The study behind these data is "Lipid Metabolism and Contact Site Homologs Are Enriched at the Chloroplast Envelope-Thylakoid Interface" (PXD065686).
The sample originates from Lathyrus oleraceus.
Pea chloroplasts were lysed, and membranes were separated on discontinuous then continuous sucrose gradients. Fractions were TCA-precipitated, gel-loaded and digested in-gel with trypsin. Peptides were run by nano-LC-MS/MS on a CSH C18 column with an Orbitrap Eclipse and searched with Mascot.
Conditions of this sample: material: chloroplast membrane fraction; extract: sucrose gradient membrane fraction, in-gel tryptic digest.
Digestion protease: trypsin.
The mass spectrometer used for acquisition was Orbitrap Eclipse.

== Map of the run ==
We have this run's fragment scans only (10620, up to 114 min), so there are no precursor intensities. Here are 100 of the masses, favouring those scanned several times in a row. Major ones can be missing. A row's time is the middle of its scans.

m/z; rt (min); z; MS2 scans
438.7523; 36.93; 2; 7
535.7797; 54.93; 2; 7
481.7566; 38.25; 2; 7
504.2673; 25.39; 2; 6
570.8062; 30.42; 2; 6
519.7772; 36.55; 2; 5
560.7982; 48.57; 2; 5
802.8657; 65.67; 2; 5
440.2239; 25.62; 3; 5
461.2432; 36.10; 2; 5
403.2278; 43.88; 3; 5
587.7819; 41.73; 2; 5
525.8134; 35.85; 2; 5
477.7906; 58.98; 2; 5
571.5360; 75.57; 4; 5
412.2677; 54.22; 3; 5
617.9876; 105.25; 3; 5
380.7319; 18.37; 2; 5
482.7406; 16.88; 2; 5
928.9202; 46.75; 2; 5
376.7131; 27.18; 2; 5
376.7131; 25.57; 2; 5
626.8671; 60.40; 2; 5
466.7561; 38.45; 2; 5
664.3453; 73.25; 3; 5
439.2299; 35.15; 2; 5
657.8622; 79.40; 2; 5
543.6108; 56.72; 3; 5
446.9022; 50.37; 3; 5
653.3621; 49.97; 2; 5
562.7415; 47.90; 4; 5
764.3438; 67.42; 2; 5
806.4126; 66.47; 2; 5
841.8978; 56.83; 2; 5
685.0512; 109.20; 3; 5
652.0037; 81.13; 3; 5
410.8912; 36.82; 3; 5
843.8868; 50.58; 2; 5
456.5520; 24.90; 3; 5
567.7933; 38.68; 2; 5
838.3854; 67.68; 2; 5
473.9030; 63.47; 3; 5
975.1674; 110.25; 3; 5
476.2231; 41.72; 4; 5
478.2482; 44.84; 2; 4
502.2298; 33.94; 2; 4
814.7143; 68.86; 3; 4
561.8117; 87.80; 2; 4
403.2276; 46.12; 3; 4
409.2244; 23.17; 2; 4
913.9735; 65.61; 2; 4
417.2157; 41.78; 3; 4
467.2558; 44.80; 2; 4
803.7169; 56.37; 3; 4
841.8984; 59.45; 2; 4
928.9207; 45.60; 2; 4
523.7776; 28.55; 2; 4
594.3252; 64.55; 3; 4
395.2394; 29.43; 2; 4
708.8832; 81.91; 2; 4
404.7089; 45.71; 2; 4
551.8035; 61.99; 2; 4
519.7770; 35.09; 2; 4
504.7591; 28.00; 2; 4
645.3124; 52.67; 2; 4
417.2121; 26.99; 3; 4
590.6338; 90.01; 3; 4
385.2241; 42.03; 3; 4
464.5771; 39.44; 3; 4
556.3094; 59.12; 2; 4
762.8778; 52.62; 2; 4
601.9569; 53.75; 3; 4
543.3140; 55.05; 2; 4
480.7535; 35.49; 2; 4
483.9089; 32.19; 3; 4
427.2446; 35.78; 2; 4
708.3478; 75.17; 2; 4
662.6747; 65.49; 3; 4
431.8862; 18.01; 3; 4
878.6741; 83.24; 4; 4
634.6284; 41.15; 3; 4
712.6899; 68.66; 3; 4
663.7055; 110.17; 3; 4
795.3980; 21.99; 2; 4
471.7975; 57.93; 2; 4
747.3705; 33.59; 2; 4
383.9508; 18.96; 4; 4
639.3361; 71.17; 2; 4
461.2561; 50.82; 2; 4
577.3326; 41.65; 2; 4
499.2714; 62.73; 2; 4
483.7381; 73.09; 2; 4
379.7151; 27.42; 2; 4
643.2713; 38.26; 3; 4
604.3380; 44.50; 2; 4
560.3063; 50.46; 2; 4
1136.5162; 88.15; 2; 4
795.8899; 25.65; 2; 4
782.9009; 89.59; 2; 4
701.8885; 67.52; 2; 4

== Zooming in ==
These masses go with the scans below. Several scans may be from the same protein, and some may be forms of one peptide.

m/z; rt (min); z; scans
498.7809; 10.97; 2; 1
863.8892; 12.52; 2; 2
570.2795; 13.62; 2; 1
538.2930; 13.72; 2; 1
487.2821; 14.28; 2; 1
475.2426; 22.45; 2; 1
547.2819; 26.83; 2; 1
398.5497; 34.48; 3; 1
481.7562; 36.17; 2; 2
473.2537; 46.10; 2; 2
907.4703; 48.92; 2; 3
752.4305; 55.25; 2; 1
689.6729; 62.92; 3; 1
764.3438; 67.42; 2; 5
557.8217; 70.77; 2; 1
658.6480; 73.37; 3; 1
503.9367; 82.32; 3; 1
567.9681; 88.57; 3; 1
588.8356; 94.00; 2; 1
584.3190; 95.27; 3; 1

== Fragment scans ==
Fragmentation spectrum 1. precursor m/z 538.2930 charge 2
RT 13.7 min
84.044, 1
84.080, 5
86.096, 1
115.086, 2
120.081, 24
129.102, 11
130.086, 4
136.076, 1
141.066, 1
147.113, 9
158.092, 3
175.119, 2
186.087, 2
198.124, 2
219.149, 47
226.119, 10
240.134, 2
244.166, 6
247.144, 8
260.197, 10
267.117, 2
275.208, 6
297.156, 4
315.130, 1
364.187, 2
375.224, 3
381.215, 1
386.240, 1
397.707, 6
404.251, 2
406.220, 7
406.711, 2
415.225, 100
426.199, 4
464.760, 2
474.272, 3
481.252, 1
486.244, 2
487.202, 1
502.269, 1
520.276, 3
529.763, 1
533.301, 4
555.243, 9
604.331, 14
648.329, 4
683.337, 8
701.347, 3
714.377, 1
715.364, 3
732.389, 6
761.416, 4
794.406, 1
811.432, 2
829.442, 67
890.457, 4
Explained peaks: {"y1 +K": 147.113, "y2 +K": 275.208, "y3 +E": 404.251, "y5 +AE": 604.331, "y6 +Q": 732.389, "y7 +P": 829.442, "y7^2": 415.225, "y8^2 +V": 464.760, "b2 +FV": 247.144, "y1-H2O": 129.102, "y1-NH3": 130.086, "y3-H2O": 386.240, "y6-H2O": 714.377, "y6-NH3": 715.364, "y7-H2O": 811.432, "y7-H2O^2": 406.220, "y7-NH3^2": 406.711, "a2": 219.149, "int PQ-CO": 198.124, "int PQ": 226.119, "int PQA": 297.156, "int PQAE": 426.199, "int PQAEE": 555.243, "int PQAEEK": 683.337, "imm E-H2O": 84.044, "imm K-NH3": 84.080, "imm F": 120.081}
Assignment: FVPQAEEKK
P(correct): 0.99

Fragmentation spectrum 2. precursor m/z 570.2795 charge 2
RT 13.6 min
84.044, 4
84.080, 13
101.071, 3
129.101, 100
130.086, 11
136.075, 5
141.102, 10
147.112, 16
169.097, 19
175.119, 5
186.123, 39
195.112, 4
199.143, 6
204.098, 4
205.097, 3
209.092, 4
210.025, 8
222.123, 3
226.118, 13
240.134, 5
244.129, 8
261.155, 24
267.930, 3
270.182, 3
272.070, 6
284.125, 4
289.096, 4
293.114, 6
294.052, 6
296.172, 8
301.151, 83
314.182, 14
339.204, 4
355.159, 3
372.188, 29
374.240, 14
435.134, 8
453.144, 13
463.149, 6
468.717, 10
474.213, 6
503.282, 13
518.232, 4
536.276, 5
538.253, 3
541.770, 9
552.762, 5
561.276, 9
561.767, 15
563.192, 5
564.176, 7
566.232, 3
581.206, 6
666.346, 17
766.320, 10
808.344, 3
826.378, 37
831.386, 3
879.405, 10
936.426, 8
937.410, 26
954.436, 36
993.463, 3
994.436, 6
Explained peaks: {"y1 +K": 147.112, "y2 +N": 261.155, "y3 +L": 374.240, "y4 +E": 503.282, "y5 +Y": 666.346, "y6 +C(+57.02)": 826.378, "y7 +Q": 954.436, "y8^2 +K": 541.770, "b2 +GK": 186.123, "b3 +Q": 314.182, "b4 +C(+57.02)": 474.213, "b6 +YE": 766.320, "b7 +L": 879.405, "y1-H2O": 129.101, "y1-NH3": 130.086, "y2-NH3": 244.129, "y7-H2O": 936.426, "y7-NH3": 937.410, "y7-H2O^2": 468.717, "b2-NH3": 169.097, "b3-H2O": 296.172, "precursor-H2O^2": 561.276, "precursor-NH3^2": 561.767, "int QC(+57.02)": 289.096, "int YE": 293.114, "int C(+57.02)YE-H2O": 435.134, "int C(+57.02)YE": 453.144, "int C(+57.02)YEL": 566.232, "int QC(+57.02)YE": 581.206, "imm E-H2O": 84.044, "imm K-NH3": 84.080, "imm Q": 101.071, "imm Y": 136.075}
Assignment: GKQC(+57.02)YELNK
P(correct): 0.99

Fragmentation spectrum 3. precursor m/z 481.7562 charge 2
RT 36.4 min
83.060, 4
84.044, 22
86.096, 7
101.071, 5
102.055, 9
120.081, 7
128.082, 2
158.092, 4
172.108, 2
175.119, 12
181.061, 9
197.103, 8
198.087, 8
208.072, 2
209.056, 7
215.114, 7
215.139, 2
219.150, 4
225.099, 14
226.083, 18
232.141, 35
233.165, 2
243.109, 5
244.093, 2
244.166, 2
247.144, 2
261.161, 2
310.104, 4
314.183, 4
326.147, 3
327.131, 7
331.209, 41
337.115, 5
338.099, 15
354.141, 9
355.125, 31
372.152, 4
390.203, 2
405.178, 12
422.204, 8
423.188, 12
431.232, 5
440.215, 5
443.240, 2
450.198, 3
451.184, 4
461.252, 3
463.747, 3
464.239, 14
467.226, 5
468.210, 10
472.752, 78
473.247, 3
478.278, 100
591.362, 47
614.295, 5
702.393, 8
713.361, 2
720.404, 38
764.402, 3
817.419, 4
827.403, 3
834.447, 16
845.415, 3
Explained peaks: {"y1 +R": 175.119, "y2 +G": 232.141, "y3 +V": 331.209, "y4 +F": 478.278, "y5 +L": 591.362, "y6 +E": 720.404, "y7 +N": 834.447, "b2 +QN": 243.109, "b3 +E": 372.152, "y1-NH3": 158.092, "y3-NH3": 314.183, "y4-NH3": 461.252, "y6-H2O": 702.393, "y7-NH3": 817.419, "b2-H2O": 225.099, "b2-NH3": 226.083, "b3-H2O": 354.141, "b3-NH3": 355.125, "b4-H2O": 467.226, "b4-NH3": 468.210, "b5-H2O": 614.295, "b6-H2O": 713.361, "a1": 101.071, "a2": 215.114, "precursor-H2O^2": 472.752, "precursor-NH3^2": 473.247, "int FV-CO": 219.150, "int LF-CO": 233.165, "int NE": 244.093, "int FV": 247.144, "int LF": 261.161, "int ELF": 390.203, "imm E-H2O": 84.044, "imm L/I": 86.096, "imm E": 102.055, "imm F": 120.081}
Assignment: QNELFVGR
P(correct): 0.99

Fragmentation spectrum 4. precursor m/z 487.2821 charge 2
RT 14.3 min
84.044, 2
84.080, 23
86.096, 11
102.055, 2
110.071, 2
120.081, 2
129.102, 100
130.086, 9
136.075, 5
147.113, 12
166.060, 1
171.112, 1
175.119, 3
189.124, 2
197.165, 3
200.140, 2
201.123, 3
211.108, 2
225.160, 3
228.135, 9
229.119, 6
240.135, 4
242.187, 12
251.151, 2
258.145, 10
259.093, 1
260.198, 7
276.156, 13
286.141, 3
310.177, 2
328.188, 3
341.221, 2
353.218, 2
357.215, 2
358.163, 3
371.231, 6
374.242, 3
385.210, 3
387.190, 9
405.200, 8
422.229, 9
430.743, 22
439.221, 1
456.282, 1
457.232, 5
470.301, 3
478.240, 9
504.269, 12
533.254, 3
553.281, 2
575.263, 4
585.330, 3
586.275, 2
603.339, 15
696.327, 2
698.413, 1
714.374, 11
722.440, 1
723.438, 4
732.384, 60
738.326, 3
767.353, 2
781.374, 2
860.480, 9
Explained peaks: {"y1 +K": 147.113, "y2 +E": 276.156, "y3 +E": 405.200, "y4 +V": 504.269, "y5 +V": 603.339, "y6 +E": 732.384, "y7 +K": 860.480, "y7^2": 430.743, "b2 +LK": 242.187, "b3 +E": 371.231, "b4 +V": 470.301, "b6 +VE": 698.413, "y1-H2O": 129.102, "y1-NH3": 130.086, "y2-H2O": 258.145, "y3-H2O": 387.190, "y5-H2O": 585.330, "y6-H2O": 714.374, "y7-NH3^2": 422.229, "b2-NH3": 225.160, "b3-H2O": 353.218, "int EV-CO": 201.123, "int EV-H2O": 211.108, "int EV": 229.119, "int EE": 259.093, "int EVV-H2O": 310.177, "int EVV": 328.188, "int KEV": 357.215, "int VEE": 358.163, "int KEVV": 456.282, "int EVVE": 457.232, "imm E-H2O": 84.044, "imm K-NH3": 84.080, "imm L/I": 86.096, "imm E": 102.055}
Assignment: LKEVVEEK
P(correct): 0.99

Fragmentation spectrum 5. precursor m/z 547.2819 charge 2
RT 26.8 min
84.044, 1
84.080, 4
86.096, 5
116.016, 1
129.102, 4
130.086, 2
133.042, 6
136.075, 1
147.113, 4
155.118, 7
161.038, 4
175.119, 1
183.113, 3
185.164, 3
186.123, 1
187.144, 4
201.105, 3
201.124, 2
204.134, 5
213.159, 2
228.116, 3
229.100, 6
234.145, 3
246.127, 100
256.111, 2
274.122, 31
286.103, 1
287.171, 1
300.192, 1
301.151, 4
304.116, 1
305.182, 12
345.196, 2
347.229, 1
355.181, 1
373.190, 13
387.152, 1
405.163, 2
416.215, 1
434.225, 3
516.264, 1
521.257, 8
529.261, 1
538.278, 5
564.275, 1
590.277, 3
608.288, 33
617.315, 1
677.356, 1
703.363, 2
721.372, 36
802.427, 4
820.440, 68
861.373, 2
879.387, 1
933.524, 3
Explained peaks: {"y1 +K": 147.113, "y2 +G": 204.134, "y3 +T": 305.182, "y4 +E": 434.225, "y5 +S": 521.257, "y6 +S": 608.288, "y7 +I": 721.372, "y8 +V": 820.440, "y9 +I": 933.524, "b2 +C(+57.02)I": 274.122, "b3 +V": 373.190, "y1-H2O": 129.102, "y1-NH3": 130.086, "y2-H2O": 186.123, "y3-H2O": 287.171, "y4-H2O": 416.215, "y6-H2O": 590.277, "y7-H2O": 703.363, "y8-H2O": 802.427, "b2-H2O": 256.111, "b3-H2O": 355.181, "a1": 133.042, "a2": 246.127, "a3": 345.196, "precursor-H2O^2": 538.278, "int IS-H2O": 183.113, "int IV-CO": 185.164, "int IS": 201.124, "int IV": 213.159, "int SSE-H2O": 286.103, "int VIS": 300.192, "int SSE": 304.116, "int SSET": 405.163, "imm E-H2O": 84.044, "imm K-NH3": 84.080, "imm L/I": 86.096}
Assignment: C(+57.02)IVISSETGK
P(correct): 0.99

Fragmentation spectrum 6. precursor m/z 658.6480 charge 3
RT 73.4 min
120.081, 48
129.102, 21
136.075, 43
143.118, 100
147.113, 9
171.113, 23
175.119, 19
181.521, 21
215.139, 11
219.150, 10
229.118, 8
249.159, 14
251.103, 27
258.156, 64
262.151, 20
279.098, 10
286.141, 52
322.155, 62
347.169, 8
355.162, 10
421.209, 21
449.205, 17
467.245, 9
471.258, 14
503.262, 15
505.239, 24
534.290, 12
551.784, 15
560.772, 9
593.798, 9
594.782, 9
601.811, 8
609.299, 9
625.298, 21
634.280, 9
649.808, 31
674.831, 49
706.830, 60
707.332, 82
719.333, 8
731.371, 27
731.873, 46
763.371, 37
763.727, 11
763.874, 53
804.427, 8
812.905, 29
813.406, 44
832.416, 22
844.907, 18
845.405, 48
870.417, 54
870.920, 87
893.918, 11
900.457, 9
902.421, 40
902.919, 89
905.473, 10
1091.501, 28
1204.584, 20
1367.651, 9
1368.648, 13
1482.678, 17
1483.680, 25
Explained peaks: {"y1 +R": 175.119, "y2 +M(+15.99)": 322.155, "y8^2": 503.262, "y9^2 +D": 560.772, "y10^2 +E": 625.298, "y11^2 +Y": 706.830, "y12^2 +I": 763.371, "y13^2 +Y": 844.907, "y14^2 +D": 902.421, "b2 +GL": 171.113, "b3 +D": 286.141, "b4 +Y": 449.205, "y2-CH4SO": 258.156, "y11-CH4SO^2": 674.831, "y12-CH4SO^2": 731.371, "y13-CH4SO^2": 812.905, "y14-CH4SO^2": 870.417, "a2": 143.118, "a4": 421.209, "imm Y": 136.075, "y11^2 13C": 707.332, "y12-CH4SO^2 13C": 731.873, "y12^2 13C": 763.874, "y13-CH4SO^2 13C": 813.406, "y14-CH4SO^2 13C": 870.920}
Assignment: GLDYIYEDRGEILDM(+15.99)R
P(correct): 0.99

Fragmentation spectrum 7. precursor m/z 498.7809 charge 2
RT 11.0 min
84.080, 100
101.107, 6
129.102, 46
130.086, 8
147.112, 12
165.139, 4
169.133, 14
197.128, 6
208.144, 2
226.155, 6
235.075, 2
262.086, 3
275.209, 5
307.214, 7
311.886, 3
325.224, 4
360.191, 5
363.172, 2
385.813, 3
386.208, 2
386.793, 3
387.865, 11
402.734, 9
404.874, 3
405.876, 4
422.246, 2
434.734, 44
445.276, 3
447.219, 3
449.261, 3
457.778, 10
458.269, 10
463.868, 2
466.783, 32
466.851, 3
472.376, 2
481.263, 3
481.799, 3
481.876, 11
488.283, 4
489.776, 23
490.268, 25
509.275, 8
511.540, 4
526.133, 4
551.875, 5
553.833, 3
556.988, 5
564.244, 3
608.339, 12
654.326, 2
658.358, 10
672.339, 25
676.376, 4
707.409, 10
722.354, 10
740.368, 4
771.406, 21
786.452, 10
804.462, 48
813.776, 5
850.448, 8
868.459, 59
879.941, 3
Explained peaks: {"y1 +K": 147.112, "y2 +K": 275.209, "y3 +M(+15.99)": 422.246, "y4 +S": 509.275, "y5 +Y": 672.339, "y6 +V": 771.406, "y6^2": 386.208, "y7 +P": 868.459, "y7^2": 434.734, "b2 +KP": 226.155, "b3 +V": 325.224, "b4 +Y": 488.283, "b6 +SM(+15.99)": 722.354, "b7 +K": 850.448, "y1-H2O": 129.102, "y1-NH3": 130.086, "y4-CH4SO": 445.276, "y5-CH4SO": 608.339, "y5-H2O": 654.326, "y6-CH4SO": 707.409, "y7-CH4SO": 804.462, "y7-CH4SO^2": 402.734, "b2-H2O": 208.144, "b3-H2O": 307.214, "b6-CH4SO": 658.358, "b7-CH4SO": 786.452, "a1": 101.107, "precursor-CH4SO^2": 466.783, "precursor-H2O^2": 489.776, "precursor-NH3^2": 490.268, "int PV-CO": 169.133, "int PV": 197.128, "int SM(+15.99)": 235.075, "int PVY": 360.191, "int SM(+15.99)K": 363.172, "imm K-NH3": 84.080}
Assignment: KPVYSM(+15.99)KK
P(correct): 0.99

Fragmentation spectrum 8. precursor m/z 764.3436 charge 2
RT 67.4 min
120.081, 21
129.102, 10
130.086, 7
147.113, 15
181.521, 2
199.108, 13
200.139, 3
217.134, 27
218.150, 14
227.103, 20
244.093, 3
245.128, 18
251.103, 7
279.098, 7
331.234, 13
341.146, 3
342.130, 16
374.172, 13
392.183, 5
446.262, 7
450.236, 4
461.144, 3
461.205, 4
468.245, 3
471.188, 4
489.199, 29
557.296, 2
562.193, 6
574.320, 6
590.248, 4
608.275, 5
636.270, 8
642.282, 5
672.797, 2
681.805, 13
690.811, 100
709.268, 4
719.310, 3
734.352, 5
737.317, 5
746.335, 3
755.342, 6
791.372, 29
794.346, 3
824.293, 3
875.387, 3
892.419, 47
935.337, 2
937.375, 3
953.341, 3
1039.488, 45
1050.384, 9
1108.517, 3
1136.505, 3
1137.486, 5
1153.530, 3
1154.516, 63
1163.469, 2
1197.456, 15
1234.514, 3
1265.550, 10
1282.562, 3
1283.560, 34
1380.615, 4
Explained peaks: no assignments
Assignment: no peptide assigned

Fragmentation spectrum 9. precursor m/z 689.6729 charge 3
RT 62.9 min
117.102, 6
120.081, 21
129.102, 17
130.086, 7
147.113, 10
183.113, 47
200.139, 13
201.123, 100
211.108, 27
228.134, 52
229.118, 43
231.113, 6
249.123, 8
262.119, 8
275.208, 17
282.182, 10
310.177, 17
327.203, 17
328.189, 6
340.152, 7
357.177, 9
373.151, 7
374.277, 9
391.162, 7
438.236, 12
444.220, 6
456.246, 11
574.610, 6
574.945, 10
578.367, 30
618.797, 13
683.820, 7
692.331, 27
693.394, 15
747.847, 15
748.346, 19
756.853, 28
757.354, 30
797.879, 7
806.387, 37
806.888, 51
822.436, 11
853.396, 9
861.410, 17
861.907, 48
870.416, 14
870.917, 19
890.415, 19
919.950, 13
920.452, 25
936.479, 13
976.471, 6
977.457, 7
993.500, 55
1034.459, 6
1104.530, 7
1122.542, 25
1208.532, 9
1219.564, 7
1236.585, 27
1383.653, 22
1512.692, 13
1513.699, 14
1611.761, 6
Explained peaks: {"y1 +K": 147.113, "y2 +K": 275.208, "y3 +V": 374.277, "y5 +GF": 578.367, "y6 +D": 693.394, "y7 +E": 822.436, "y8 +N": 936.479, "y9 +G": 993.500, "y10 +E": 1122.542, "y11 +N": 1236.585, "y11^2": 618.797, "y12 +F": 1383.653, "y12^2": 692.331, "y13 +E": 1512.692, "y13^2": 756.853, "y14 +V": 1611.761, "y14^2": 806.387, "y15^2 +Q": 870.416, "y16^2 +V": 919.950, "b2 +EV": 229.118, "b3 +V": 328.189, "b4 +Q": 456.246, "y1-H2O": 129.102, "y1-NH3": 130.086, "y9-NH3": 976.471, "y10-H2O": 1104.530, "y11-NH3": 1219.564, "y12-NH3^2": 683.820, "y13-H2O^2": 747.847, "y13-NH3^2": 748.346, "y14-NH3^2": 797.879, "y15-H2O^2": 861.410, "y15-NH3^2": 861.907, "b2-H2O": 211.108, "b3-H2O": 310.177, "b4-H2O": 438.236, "a2": 201.123, "int VQ-CO": 200.139, "int VQ": 228.134, "int FN": 262.119, "int VVQ": 327.203, "int QVE": 357.177, "int EFN-H2O": 373.151, "int EFN": 391.162, "imm F": 120.081, "y13^2 13C": 757.354, "y14^2 13C": 806.888, "y15^2 13C": 870.917, "y16^2 13C": 920.452, "y13 13C": 1513.699}
Assignment: EVVQVEFNEGNEDGFVKK
P(correct): 0.99

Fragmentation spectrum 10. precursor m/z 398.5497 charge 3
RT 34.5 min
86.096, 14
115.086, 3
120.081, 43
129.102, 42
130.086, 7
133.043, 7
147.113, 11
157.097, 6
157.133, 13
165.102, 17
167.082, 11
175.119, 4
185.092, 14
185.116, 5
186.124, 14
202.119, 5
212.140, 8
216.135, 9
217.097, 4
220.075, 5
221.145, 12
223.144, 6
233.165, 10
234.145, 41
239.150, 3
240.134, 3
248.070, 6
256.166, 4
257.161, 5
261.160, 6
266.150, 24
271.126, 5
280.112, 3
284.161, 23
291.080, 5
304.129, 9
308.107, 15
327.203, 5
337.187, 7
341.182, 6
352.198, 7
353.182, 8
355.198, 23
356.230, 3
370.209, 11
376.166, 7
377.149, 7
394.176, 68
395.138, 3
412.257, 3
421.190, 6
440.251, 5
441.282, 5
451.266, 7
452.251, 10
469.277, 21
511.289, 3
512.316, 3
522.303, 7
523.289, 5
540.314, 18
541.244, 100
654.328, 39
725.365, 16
Explained peaks: {"y1 +K": 147.113, "y2 +S": 234.145, "y3 +C(+57.02)": 394.176, "y4 +F": 541.244, "y4^2": 271.126, "y5 +L": 654.328, "y6 +A": 725.365, "b2 +GK": 186.124, "b4 +PS": 370.209, "b5 +V": 469.277, "b6 +A": 540.314, "b7^2 +L": 327.203, "y1-H2O": 129.102, "y1-NH3": 130.086, "y2-H2O": 216.135, "y3-H2O": 376.166, "y3-NH3": 377.149, "b3-NH3": 266.150, "b4-H2O": 352.198, "b4-NH3": 353.182, "b5-H2O": 451.266, "b5-NH3": 452.251, "b6-H2O": 522.303, "b6-NH3": 523.289, "a5": 441.282, "a6": 512.316, "int PS-CO": 157.097, "int PS-H2O": 167.082, "int PS": 185.092, "int C(+57.02)S-CO": 220.075, "int LF-CO": 233.165, "int C(+57.02)S": 248.070, "int LF": 261.160, "int FC(+57.02)-CO": 280.112, "int PSV": 284.161, "int FC(+57.02)": 308.107, "int PSVA": 355.198, "int FC(+57.02)S": 395.138, "int KPSV": 412.257, "int LFC(+57.02)": 421.190, "imm L/I": 86.096, "imm F": 120.081, "imm C(cam)": 133.043}
Assignment: GKPSVALFC(+57.02)SK
P(correct): 0.99

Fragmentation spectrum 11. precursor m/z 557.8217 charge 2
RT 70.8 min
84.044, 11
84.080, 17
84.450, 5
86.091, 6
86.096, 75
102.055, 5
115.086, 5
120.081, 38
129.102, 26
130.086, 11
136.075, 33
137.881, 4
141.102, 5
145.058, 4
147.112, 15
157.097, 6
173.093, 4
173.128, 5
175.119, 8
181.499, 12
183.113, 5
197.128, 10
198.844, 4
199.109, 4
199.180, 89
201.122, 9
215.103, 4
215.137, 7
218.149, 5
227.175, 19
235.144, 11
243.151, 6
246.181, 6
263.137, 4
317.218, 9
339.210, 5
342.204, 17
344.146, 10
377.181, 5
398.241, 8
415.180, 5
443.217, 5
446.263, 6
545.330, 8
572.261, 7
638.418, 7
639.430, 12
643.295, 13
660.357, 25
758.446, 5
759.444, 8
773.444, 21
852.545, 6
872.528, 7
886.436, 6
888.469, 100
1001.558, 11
Explained peaks: {"y1 +K": 147.112, "y2 +V": 246.181, "y3 +A": 317.218, "y4 +E": 446.263, "y5 +V": 545.330, "y6 +D": 660.357, "y7 +I": 773.444, "y8 +D": 888.469, "y9 +I": 1001.558, "b2 +LI": 227.175, "b3 +D": 342.204, "y1-H2O": 129.102, "y1-NH3": 130.086, "a2": 199.180, "int DV": 215.103, "int DID": 344.146, "int DVEA": 415.180, "int DIDV": 443.217, "imm E-H2O": 84.044, "imm K-NH3": 84.080, "imm L/I": 86.096, "imm E": 102.055}
Assignment: LIDIDVEAVK
P(correct): 0.99

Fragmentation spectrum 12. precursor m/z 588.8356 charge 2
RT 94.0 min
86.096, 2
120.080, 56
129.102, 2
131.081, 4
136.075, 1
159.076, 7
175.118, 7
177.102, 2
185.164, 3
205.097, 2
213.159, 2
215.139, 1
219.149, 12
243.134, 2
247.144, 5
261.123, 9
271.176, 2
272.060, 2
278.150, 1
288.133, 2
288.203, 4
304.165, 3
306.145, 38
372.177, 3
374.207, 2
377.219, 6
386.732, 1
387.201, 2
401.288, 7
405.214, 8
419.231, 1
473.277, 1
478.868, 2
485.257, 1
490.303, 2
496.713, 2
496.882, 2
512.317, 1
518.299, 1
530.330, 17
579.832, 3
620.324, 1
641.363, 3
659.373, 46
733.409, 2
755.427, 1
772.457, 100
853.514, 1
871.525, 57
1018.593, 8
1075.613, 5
Explained peaks: {"y1 +R": 175.118, "y2 +L": 288.203, "y3 +I": 401.288, "y4 +E": 530.330, "y5 +E": 659.373, "y6 +L": 772.457, "y6^2": 386.732, "y7 +V": 871.525, "y8 +F": 1018.593, "y9 +G": 1075.613, "b2 +TG": 159.076, "b3 +F": 306.145, "b4 +V": 405.214, "b5 +L": 518.299, "y2-NH3": 271.176, "y4-H2O": 512.317, "y5-H2O": 641.363, "y6-NH3": 755.427, "y7-H2O": 853.514, "b3-H2O": 288.133, "b4-H2O": 387.201, "a2": 131.081, "a3": 278.150, "a4": 377.219, "a5": 490.303, "precursor-H2O^2": 579.832, "int GF-CO": 177.102, "int VL-CO": 185.164, "int GF": 205.097, "int VL": 213.159, "int LE-CO": 215.139, "int FV-CO": 219.149, "int LE": 243.134, "int FV": 247.144, "int GFV": 304.165, "int LEE": 372.177, "imm L/I": 86.096, "imm F": 120.080}
Assignment: TGFVLEEILR
P(correct): 0.99

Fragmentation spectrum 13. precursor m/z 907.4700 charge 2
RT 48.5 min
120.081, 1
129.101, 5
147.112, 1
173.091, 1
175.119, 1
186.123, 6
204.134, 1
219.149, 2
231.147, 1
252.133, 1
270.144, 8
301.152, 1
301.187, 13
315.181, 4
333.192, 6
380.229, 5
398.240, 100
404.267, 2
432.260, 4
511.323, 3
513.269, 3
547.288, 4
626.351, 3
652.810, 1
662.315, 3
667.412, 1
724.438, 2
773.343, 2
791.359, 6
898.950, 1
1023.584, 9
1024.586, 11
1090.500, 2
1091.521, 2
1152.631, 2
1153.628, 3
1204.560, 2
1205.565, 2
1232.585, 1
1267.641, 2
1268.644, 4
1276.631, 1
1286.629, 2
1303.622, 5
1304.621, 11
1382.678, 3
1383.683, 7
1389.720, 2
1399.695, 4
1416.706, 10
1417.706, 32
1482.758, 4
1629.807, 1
Explained peaks: {"y1 +K": 147.112, "y2 +G": 204.134, "y3 +P": 301.187, "y4 +P": 398.240, "y5 +I": 511.323, "y7 +GV": 667.412, "y8 +G": 724.438, "y11 +PTT": 1023.584, "y12 +E": 1152.631, "y13 +D": 1267.641, "y14 +D": 1382.678, "b2 +GK": 186.123, "b3 +F": 333.192, "b4 +V": 432.260, "b5 +D": 547.288, "b6 +D": 662.315, "b7 +E": 791.359, "b10 +PTT": 1090.500, "b12 +GG": 1204.560, "b13 +V": 1303.622, "b14 +I": 1416.706, "y1-H2O": 129.101, "y4-H2O": 380.229, "b3-H2O": 315.181, "b7-H2O": 773.343, "b14-NH3": 1399.695, "a4": 404.267, "precursor-NH3^2": 898.950, "int PPG": 252.133, "int PTTGGV": 513.269, "imm F": 120.081, "y11 13C": 1024.586, "b12 13C": 1205.565}
Assignment: GKFVDDEPTTGGVIPPGK
P(correct): 0.99

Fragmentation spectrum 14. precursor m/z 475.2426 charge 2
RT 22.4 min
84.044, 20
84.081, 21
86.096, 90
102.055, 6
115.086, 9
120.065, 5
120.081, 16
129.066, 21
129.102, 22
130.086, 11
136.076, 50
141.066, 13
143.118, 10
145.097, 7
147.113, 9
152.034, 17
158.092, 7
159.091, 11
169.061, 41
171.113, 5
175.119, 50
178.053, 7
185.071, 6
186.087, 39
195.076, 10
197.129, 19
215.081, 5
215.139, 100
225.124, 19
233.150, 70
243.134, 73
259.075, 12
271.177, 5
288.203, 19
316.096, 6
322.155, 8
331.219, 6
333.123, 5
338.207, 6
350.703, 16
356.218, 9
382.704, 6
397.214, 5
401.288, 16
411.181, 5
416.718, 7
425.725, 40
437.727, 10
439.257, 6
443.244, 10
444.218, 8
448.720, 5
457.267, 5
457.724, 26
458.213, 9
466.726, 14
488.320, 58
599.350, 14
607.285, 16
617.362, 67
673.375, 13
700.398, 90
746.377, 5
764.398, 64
Explained peaks: {"y1 +R": 175.119, "y2 +L": 288.203, "y3 +L": 401.288, "y4 +S": 488.320, "y5 +E": 617.362, "y6 +M(+15.99)": 764.398, "y6^2": 382.704, "b2 +GQ": 186.087, "b3 +M(+15.99)": 333.123, "y2-NH3": 271.177, "y5-H2O": 599.350, "y6-CH4SO": 700.398, "y6-CH4SO^2": 350.703, "y7-H2O^2": 437.727, "b2-NH3": 169.061, "b3-NH3": 316.096, "a2": 158.092, "precursor-CH4SO^2": 443.244, "precursor-NH3^2": 466.726, "imm E-H2O": 84.044, "imm L/I": 86.096, "imm E": 102.055}
Assignment: GQM(+15.99)ESLLR
P(correct): 0.99

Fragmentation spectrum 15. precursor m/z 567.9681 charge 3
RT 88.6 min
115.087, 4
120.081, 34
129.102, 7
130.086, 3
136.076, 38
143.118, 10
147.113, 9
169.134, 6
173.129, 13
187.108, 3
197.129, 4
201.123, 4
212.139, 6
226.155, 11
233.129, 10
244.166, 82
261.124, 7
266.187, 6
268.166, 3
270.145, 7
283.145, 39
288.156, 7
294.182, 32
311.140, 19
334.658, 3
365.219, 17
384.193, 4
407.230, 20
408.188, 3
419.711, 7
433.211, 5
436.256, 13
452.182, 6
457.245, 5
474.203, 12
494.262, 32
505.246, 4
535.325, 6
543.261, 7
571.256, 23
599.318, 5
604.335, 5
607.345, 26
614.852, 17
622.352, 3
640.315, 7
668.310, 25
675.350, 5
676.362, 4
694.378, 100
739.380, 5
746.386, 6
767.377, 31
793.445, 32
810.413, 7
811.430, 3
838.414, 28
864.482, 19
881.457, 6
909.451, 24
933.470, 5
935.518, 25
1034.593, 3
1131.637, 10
Explained peaks: {"y1 +K": 147.113, "y2 +P": 244.166, "y3 +Y": 407.230, "y4 +S": 494.262, "y5 +I": 607.345, "y6 +S": 694.378, "y7 +V": 793.445, "y8 +A": 864.482, "y9 +A": 935.518, "y10 +V": 1034.593, "y11 +P": 1131.637, "y12^2 +P": 614.852, "b2 +FY": 311.140, "b3 +Y": 474.203, "b4 +P": 571.256, "b5 +P": 668.310, "b6 +V": 767.377, "b7 +A": 838.414, "b8 +A": 909.451, "y1-H2O": 129.102, "y1-NH3": 130.086, "y2-H2O": 226.155, "y6-H2O": 676.362, "a2": 283.145, "a4": 543.261, "a5": 640.315, "a6": 739.380, "a8": 881.457, "int PV-CO": 169.134, "int SI-CO": 173.129, "int VS": 187.108, "int PV": 197.129, "int SI": 201.123, "int YP-CO": 233.129, "int YP": 261.124, "int PVA": 268.166, "int SIS-H2O": 270.145, "int SIS": 288.156, "int PPV": 294.182, "int PPVA": 365.219, "int PPVAA": 436.256, "int YPPV": 457.245, "int PPVAAV": 535.325, "imm F": 120.081, "imm Y": 136.076}
Assignment: FYYPPVAAVSISYPK
P(correct): 0.99

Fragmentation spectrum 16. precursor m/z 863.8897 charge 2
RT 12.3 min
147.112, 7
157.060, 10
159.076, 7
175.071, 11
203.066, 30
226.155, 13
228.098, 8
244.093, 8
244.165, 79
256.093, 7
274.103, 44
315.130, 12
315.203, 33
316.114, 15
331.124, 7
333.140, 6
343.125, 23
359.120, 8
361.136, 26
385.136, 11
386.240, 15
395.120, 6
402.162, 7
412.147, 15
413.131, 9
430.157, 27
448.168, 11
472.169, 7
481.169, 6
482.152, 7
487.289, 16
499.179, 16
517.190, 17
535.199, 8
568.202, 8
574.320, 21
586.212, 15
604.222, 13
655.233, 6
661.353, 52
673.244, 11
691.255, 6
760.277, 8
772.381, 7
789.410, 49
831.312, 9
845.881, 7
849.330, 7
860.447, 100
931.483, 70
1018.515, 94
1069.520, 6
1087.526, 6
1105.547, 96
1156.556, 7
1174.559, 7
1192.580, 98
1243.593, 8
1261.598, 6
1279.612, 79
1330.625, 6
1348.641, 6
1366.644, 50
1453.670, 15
Explained peaks: {"y1 +K": 147.112, "y2 +P": 244.165, "y3 +A": 315.203, "y4 +A": 386.240, "y5 +T": 487.289, "y6 +S": 574.320, "y7 +S": 661.353, "y8 +Q": 789.410, "y9 +A": 860.447, "y10 +A": 931.483, "y11 +S": 1018.515, "y12 +S": 1105.547, "y13 +S": 1192.580, "y14 +S": 1279.612, "y15 +S": 1366.644, "y16 +S": 1453.670, "b2 +SD": 203.066, "b3 +A": 274.103, "b4 +S": 361.136, "b5 +S": 448.168, "b6 +S": 535.199, "y2-H2O": 226.155, "y8-NH3": 772.381, "y13-H2O": 1174.559, "y14-H2O": 1261.598, "y15-H2O": 1348.641, "b3-H2O": 256.093, "b4-H2O": 343.125, "b5-H2O": 430.157, "b6-H2O": 517.190, "b7-H2O": 604.222, "b8-H2O": 691.255, "a2": 175.071, "a4": 333.140, "int AS": 159.076}
Assignment: SDASSSSSSAAQSSTAAPK
P(correct): 0.99

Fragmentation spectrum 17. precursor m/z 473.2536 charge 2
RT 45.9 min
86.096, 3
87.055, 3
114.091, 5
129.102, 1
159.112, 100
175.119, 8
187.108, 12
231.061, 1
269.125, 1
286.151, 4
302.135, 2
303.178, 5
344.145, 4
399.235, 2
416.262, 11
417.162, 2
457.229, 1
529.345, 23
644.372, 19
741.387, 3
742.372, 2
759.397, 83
Explained peaks: {"y1 +R": 175.119, "y2 +Q": 303.178, "y3 +L": 416.262, "y4 +L": 529.345, "y5 +D": 644.372, "y6 +D": 759.397, "b2 +SV": 187.108, "b3 +D": 302.135, "b4 +D": 417.162, "y2-NH3": 286.151, "y3-NH3": 399.235, "y6-H2O": 741.387, "y6-NH3": 742.372, "a2": 159.112, "int DD": 231.061, "int DDL": 344.145, "int DDLL": 457.229, "imm L/I": 86.096}
Assignment: SVDDLLQR
P(correct): 0.99

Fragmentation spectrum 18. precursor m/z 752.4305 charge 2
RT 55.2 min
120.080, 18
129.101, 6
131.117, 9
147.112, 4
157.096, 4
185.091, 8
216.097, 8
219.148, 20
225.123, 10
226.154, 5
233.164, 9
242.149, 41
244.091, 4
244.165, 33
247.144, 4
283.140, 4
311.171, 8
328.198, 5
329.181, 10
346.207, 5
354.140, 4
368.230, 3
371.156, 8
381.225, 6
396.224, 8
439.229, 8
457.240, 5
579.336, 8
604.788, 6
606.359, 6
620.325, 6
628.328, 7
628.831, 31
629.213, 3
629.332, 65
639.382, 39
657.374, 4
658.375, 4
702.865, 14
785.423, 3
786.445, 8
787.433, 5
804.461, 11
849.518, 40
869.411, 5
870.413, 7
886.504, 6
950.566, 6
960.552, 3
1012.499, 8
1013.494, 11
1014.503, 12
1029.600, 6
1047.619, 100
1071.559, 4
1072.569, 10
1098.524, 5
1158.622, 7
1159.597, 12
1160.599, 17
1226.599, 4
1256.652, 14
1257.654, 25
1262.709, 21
Explained peaks: {"y1 +K": 147.112, "y2 +P": 244.165, "y6": 639.382, "y8 +PL": 849.518, "y9 +T": 950.566, "y10 +P": 1047.619, "y12 +SQ": 1262.709, "b2 +LQ": 242.149, "b3 +S": 329.181, "b4 +Q": 457.240, "y1-H2O": 129.101, "y2-H2O": 226.154, "y10-H2O": 1029.600, "y11-H2O^2": 579.336, "b2-NH3": 225.123, "b3-H2O": 311.171, "b4-H2O": 439.229, "int QS": 216.097, "int PGQ": 283.140, "int LPGQ": 396.224, "int PLPGQL": 606.359}
Assignment: LQSQPTPLPGQLPK
P(correct): 0.99

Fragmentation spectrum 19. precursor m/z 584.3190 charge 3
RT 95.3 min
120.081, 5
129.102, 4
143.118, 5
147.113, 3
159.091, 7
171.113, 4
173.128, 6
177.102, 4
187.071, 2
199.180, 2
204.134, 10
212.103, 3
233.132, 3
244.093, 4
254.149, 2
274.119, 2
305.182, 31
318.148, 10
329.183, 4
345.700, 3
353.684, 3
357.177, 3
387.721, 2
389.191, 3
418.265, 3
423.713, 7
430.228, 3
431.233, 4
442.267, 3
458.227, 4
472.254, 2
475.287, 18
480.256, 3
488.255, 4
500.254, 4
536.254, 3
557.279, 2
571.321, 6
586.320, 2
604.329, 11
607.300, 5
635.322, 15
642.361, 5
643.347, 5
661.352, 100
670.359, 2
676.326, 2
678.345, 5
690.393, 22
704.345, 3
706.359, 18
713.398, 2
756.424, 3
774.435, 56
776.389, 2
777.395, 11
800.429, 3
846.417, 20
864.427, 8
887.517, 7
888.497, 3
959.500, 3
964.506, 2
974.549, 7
Explained peaks: {"y1 +K": 147.113, "y2 +G": 204.134, "y3 +T": 305.182, "y4 +I": 418.265, "y5 +G": 475.287, "y6 +E": 604.329, "y7 +G": 661.352, "y8 +L": 774.435, "y8^2": 387.721, "y9 +I": 887.517, "y10 +S": 974.549, "b2 +VA": 171.113, "b3 +M(+15.99)": 318.148, "b4 +I": 431.233, "b5 +G": 488.255, "b6 +F": 635.322, "b7 +A": 706.359, "b8 +A": 777.395, "b9 +S": 864.427, "y1-H2O": 129.102, "y6-H2O": 586.320, "y8-H2O": 756.424, "b3-CH4SO": 254.149, "b6-CH4SO": 571.321, "b7-CH4SO": 642.361, "b8-CH4SO": 713.398, "b9-CH4SO": 800.429, "b9-H2O": 846.417, "b10-H2O": 959.500, "a2": 143.118, "int GE": 187.071, "int GEG": 244.093, "int GITG": 329.183, "int LGEG": 357.177, "imm F": 120.081}
Assignment: VAM(+15.99)IGFAASILGEGITGK
P(correct): 0.99

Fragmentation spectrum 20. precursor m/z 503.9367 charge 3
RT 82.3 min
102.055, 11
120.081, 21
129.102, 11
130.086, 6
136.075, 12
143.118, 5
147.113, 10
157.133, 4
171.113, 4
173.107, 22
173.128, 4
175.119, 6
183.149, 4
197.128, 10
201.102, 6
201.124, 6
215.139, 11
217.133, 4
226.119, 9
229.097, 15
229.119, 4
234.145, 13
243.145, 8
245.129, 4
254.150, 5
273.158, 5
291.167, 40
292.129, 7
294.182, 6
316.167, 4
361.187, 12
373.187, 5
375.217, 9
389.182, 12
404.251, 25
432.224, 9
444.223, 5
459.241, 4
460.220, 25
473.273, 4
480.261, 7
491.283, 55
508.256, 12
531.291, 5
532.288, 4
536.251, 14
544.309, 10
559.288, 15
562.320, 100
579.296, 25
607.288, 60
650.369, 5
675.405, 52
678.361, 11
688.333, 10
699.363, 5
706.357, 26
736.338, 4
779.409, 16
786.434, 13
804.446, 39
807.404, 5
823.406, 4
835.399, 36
Explained peaks: {"y1 +K": 147.113, "y2 +S": 234.145, "y3 +G": 291.167, "y4 +L": 404.251, "y5 +S": 491.283, "y6 +A": 562.320, "y7 +I": 675.405, "y8 +E": 804.446, "b2 +FP": 245.129, "b3 +A": 316.167, "b4 +G": 373.187, "b5 +Y": 536.251, "b6 +A": 607.288, "b7 +V": 706.357, "b8 +E": 835.399, "y1-H2O": 129.102, "y1-NH3": 130.086, "y3-H2O": 273.158, "y5-H2O": 473.273, "y6-H2O": 544.309, "y8-H2O": 786.434, "a2": 217.133, "a5": 508.256, "a6": 579.296, "a7": 678.361, "a8": 807.404, "int AV-CO": 143.118, "int AV": 171.113, "int SL-CO": 173.128, "int SL": 201.124, "int PAG": 226.119, "int VE": 229.119, "int AGY": 292.129, "int PAGY": 389.182, "int PAGYA": 460.220, "int PAGYAV": 559.288, "imm E": 102.055, "imm F": 120.081, "imm Y": 136.075}
Assignment: FPAGYAVEIASLGSK
P(correct): 0.99

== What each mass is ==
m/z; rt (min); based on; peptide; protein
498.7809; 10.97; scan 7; KPVYSM(+15.99)KK; NAD(P)H-quinone oxidoreductase subunit O, chloroplastic (A0A9D4WNY5)
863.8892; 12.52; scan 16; SDASSSSSSAAQSSTAAPK; NAD(P)H-quinone oxidoreductase subunit O, chloroplastic (A0A9D4WNY5)
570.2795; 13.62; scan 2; GKQC(+57.02)YELNK; Photosynthetic NDH subunit of subcomplex B 1 (A0A9D4VZ51)
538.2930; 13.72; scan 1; FVPQAEEKK; Photosynthetic NDH subunit of subcomplex B 1 (A0A9D4VZ51)
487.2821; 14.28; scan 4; LKEVVEEK; Photosynthetic NDH subunit of subcomplex B 1 (A0A9D4VZ51)
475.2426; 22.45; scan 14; GQM(+15.99)ESLLR; Mitochondrial carnitine/acylcarnitine carrier-like protein (A0A9D4XIK2)
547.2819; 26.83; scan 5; C(+57.02)IVISSETGK; Photosynthetic NDH subunit of subcomplex B 1 (A0A9D4VZ51)
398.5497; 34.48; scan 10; GKPSVALFC(+57.02)SK; Photosynthetic NDH subunit of subcomplex B 1 (A0A9D4VZ51)
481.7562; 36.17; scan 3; QNELFVGR; Photosystem II 22 kDa protein, chloroplastic (A0A0N7BU01)
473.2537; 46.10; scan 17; SVDDLLQR; Armadillo-like repeats domain-containing protein (A0A9D4W7Y8)
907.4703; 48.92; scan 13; GKFVDDEPTTGGVIPPGK; Photosystem II 22 kDa protein, chloroplastic (A0A0N7BU01)
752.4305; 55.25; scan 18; LQSQPTPLPGQLPK; Mitochondrial carnitine/acylcarnitine carrier-like protein (A0A9D4XIK2)
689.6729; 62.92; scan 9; EVVQVEFNEGNEDGFVKK; Rhodanese-like domain-containing protein 4A, chloroplastic (A0A9D4Y122)
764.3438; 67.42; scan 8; unassigned; -
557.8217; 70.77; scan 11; LIDIDVEAVK; Photosynthetic NDH subunit of subcomplex B 1 (A0A9D4VZ51)
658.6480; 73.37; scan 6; GLDYIYEDRGEILDM(+15.99)R; NAD(P)H-quinone oxidoreductase subunit O, chloroplastic (A0A9D4WNY5)
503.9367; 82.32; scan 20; FPAGYAVEIASLGSK; Photosynthetic NDH subunit of subcomplex B 1 (A0A9D4VZ51)
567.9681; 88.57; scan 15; FYYPPVAAVSISYPK; Protoporphyrinogen oxidase (A0A9D5A5Z7)
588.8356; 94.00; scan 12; TGFVLEEILR; Armadillo-like repeats domain-containing protein (A0A9D4W7Y8)
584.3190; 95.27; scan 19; VAM(+15.99)IGFAASILGEGITGK; Photosystem II 22 kDa protein, chloroplastic (A0A0N7BU01)

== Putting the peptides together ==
- Scans 1, 2, 4, 5, 10, 11 and 20: 7 peptides of Photosynthetic NDH subunit of subcomplex B 1 (KIW84_076945, A0A9D4VZ51). These scans cover residues 105-119, 165-173, 296-303, 412-422 and 428-456 of its 469 residues.
- Scans 3, 13 and 19: 3 peptides of Photosystem II 22 kDa protein, chloroplastic (KIW84_052636, A0A0N7BU01). These scans cover residues 96-121 and 161-178 of its 270 residues.
- Scans 6, 7 and 16: 3 peptides of NAD(P)H-quinone oxidoreductase subunit O, chloroplastic (KIW84_052006, A0A9D4WNY5). These scans cover residues 60-78, 83-90 and 118-133 of its 171 residues.
- Scans 12 and 17: 2 peptides of Armadillo-like repeats domain-containing protein (KIW84_063209, A0A9D4W7Y8). These scans cover residues 158-165 and 182-191 of its 330 residues.
- Scans 14 and 18: 2 peptides of Mitochondrial carnitine/acylcarnitine carrier-like protein (KIW84_043524, A0A9D4XIK2). These scans cover residues 32-45 and 88-95 of its 297 residues.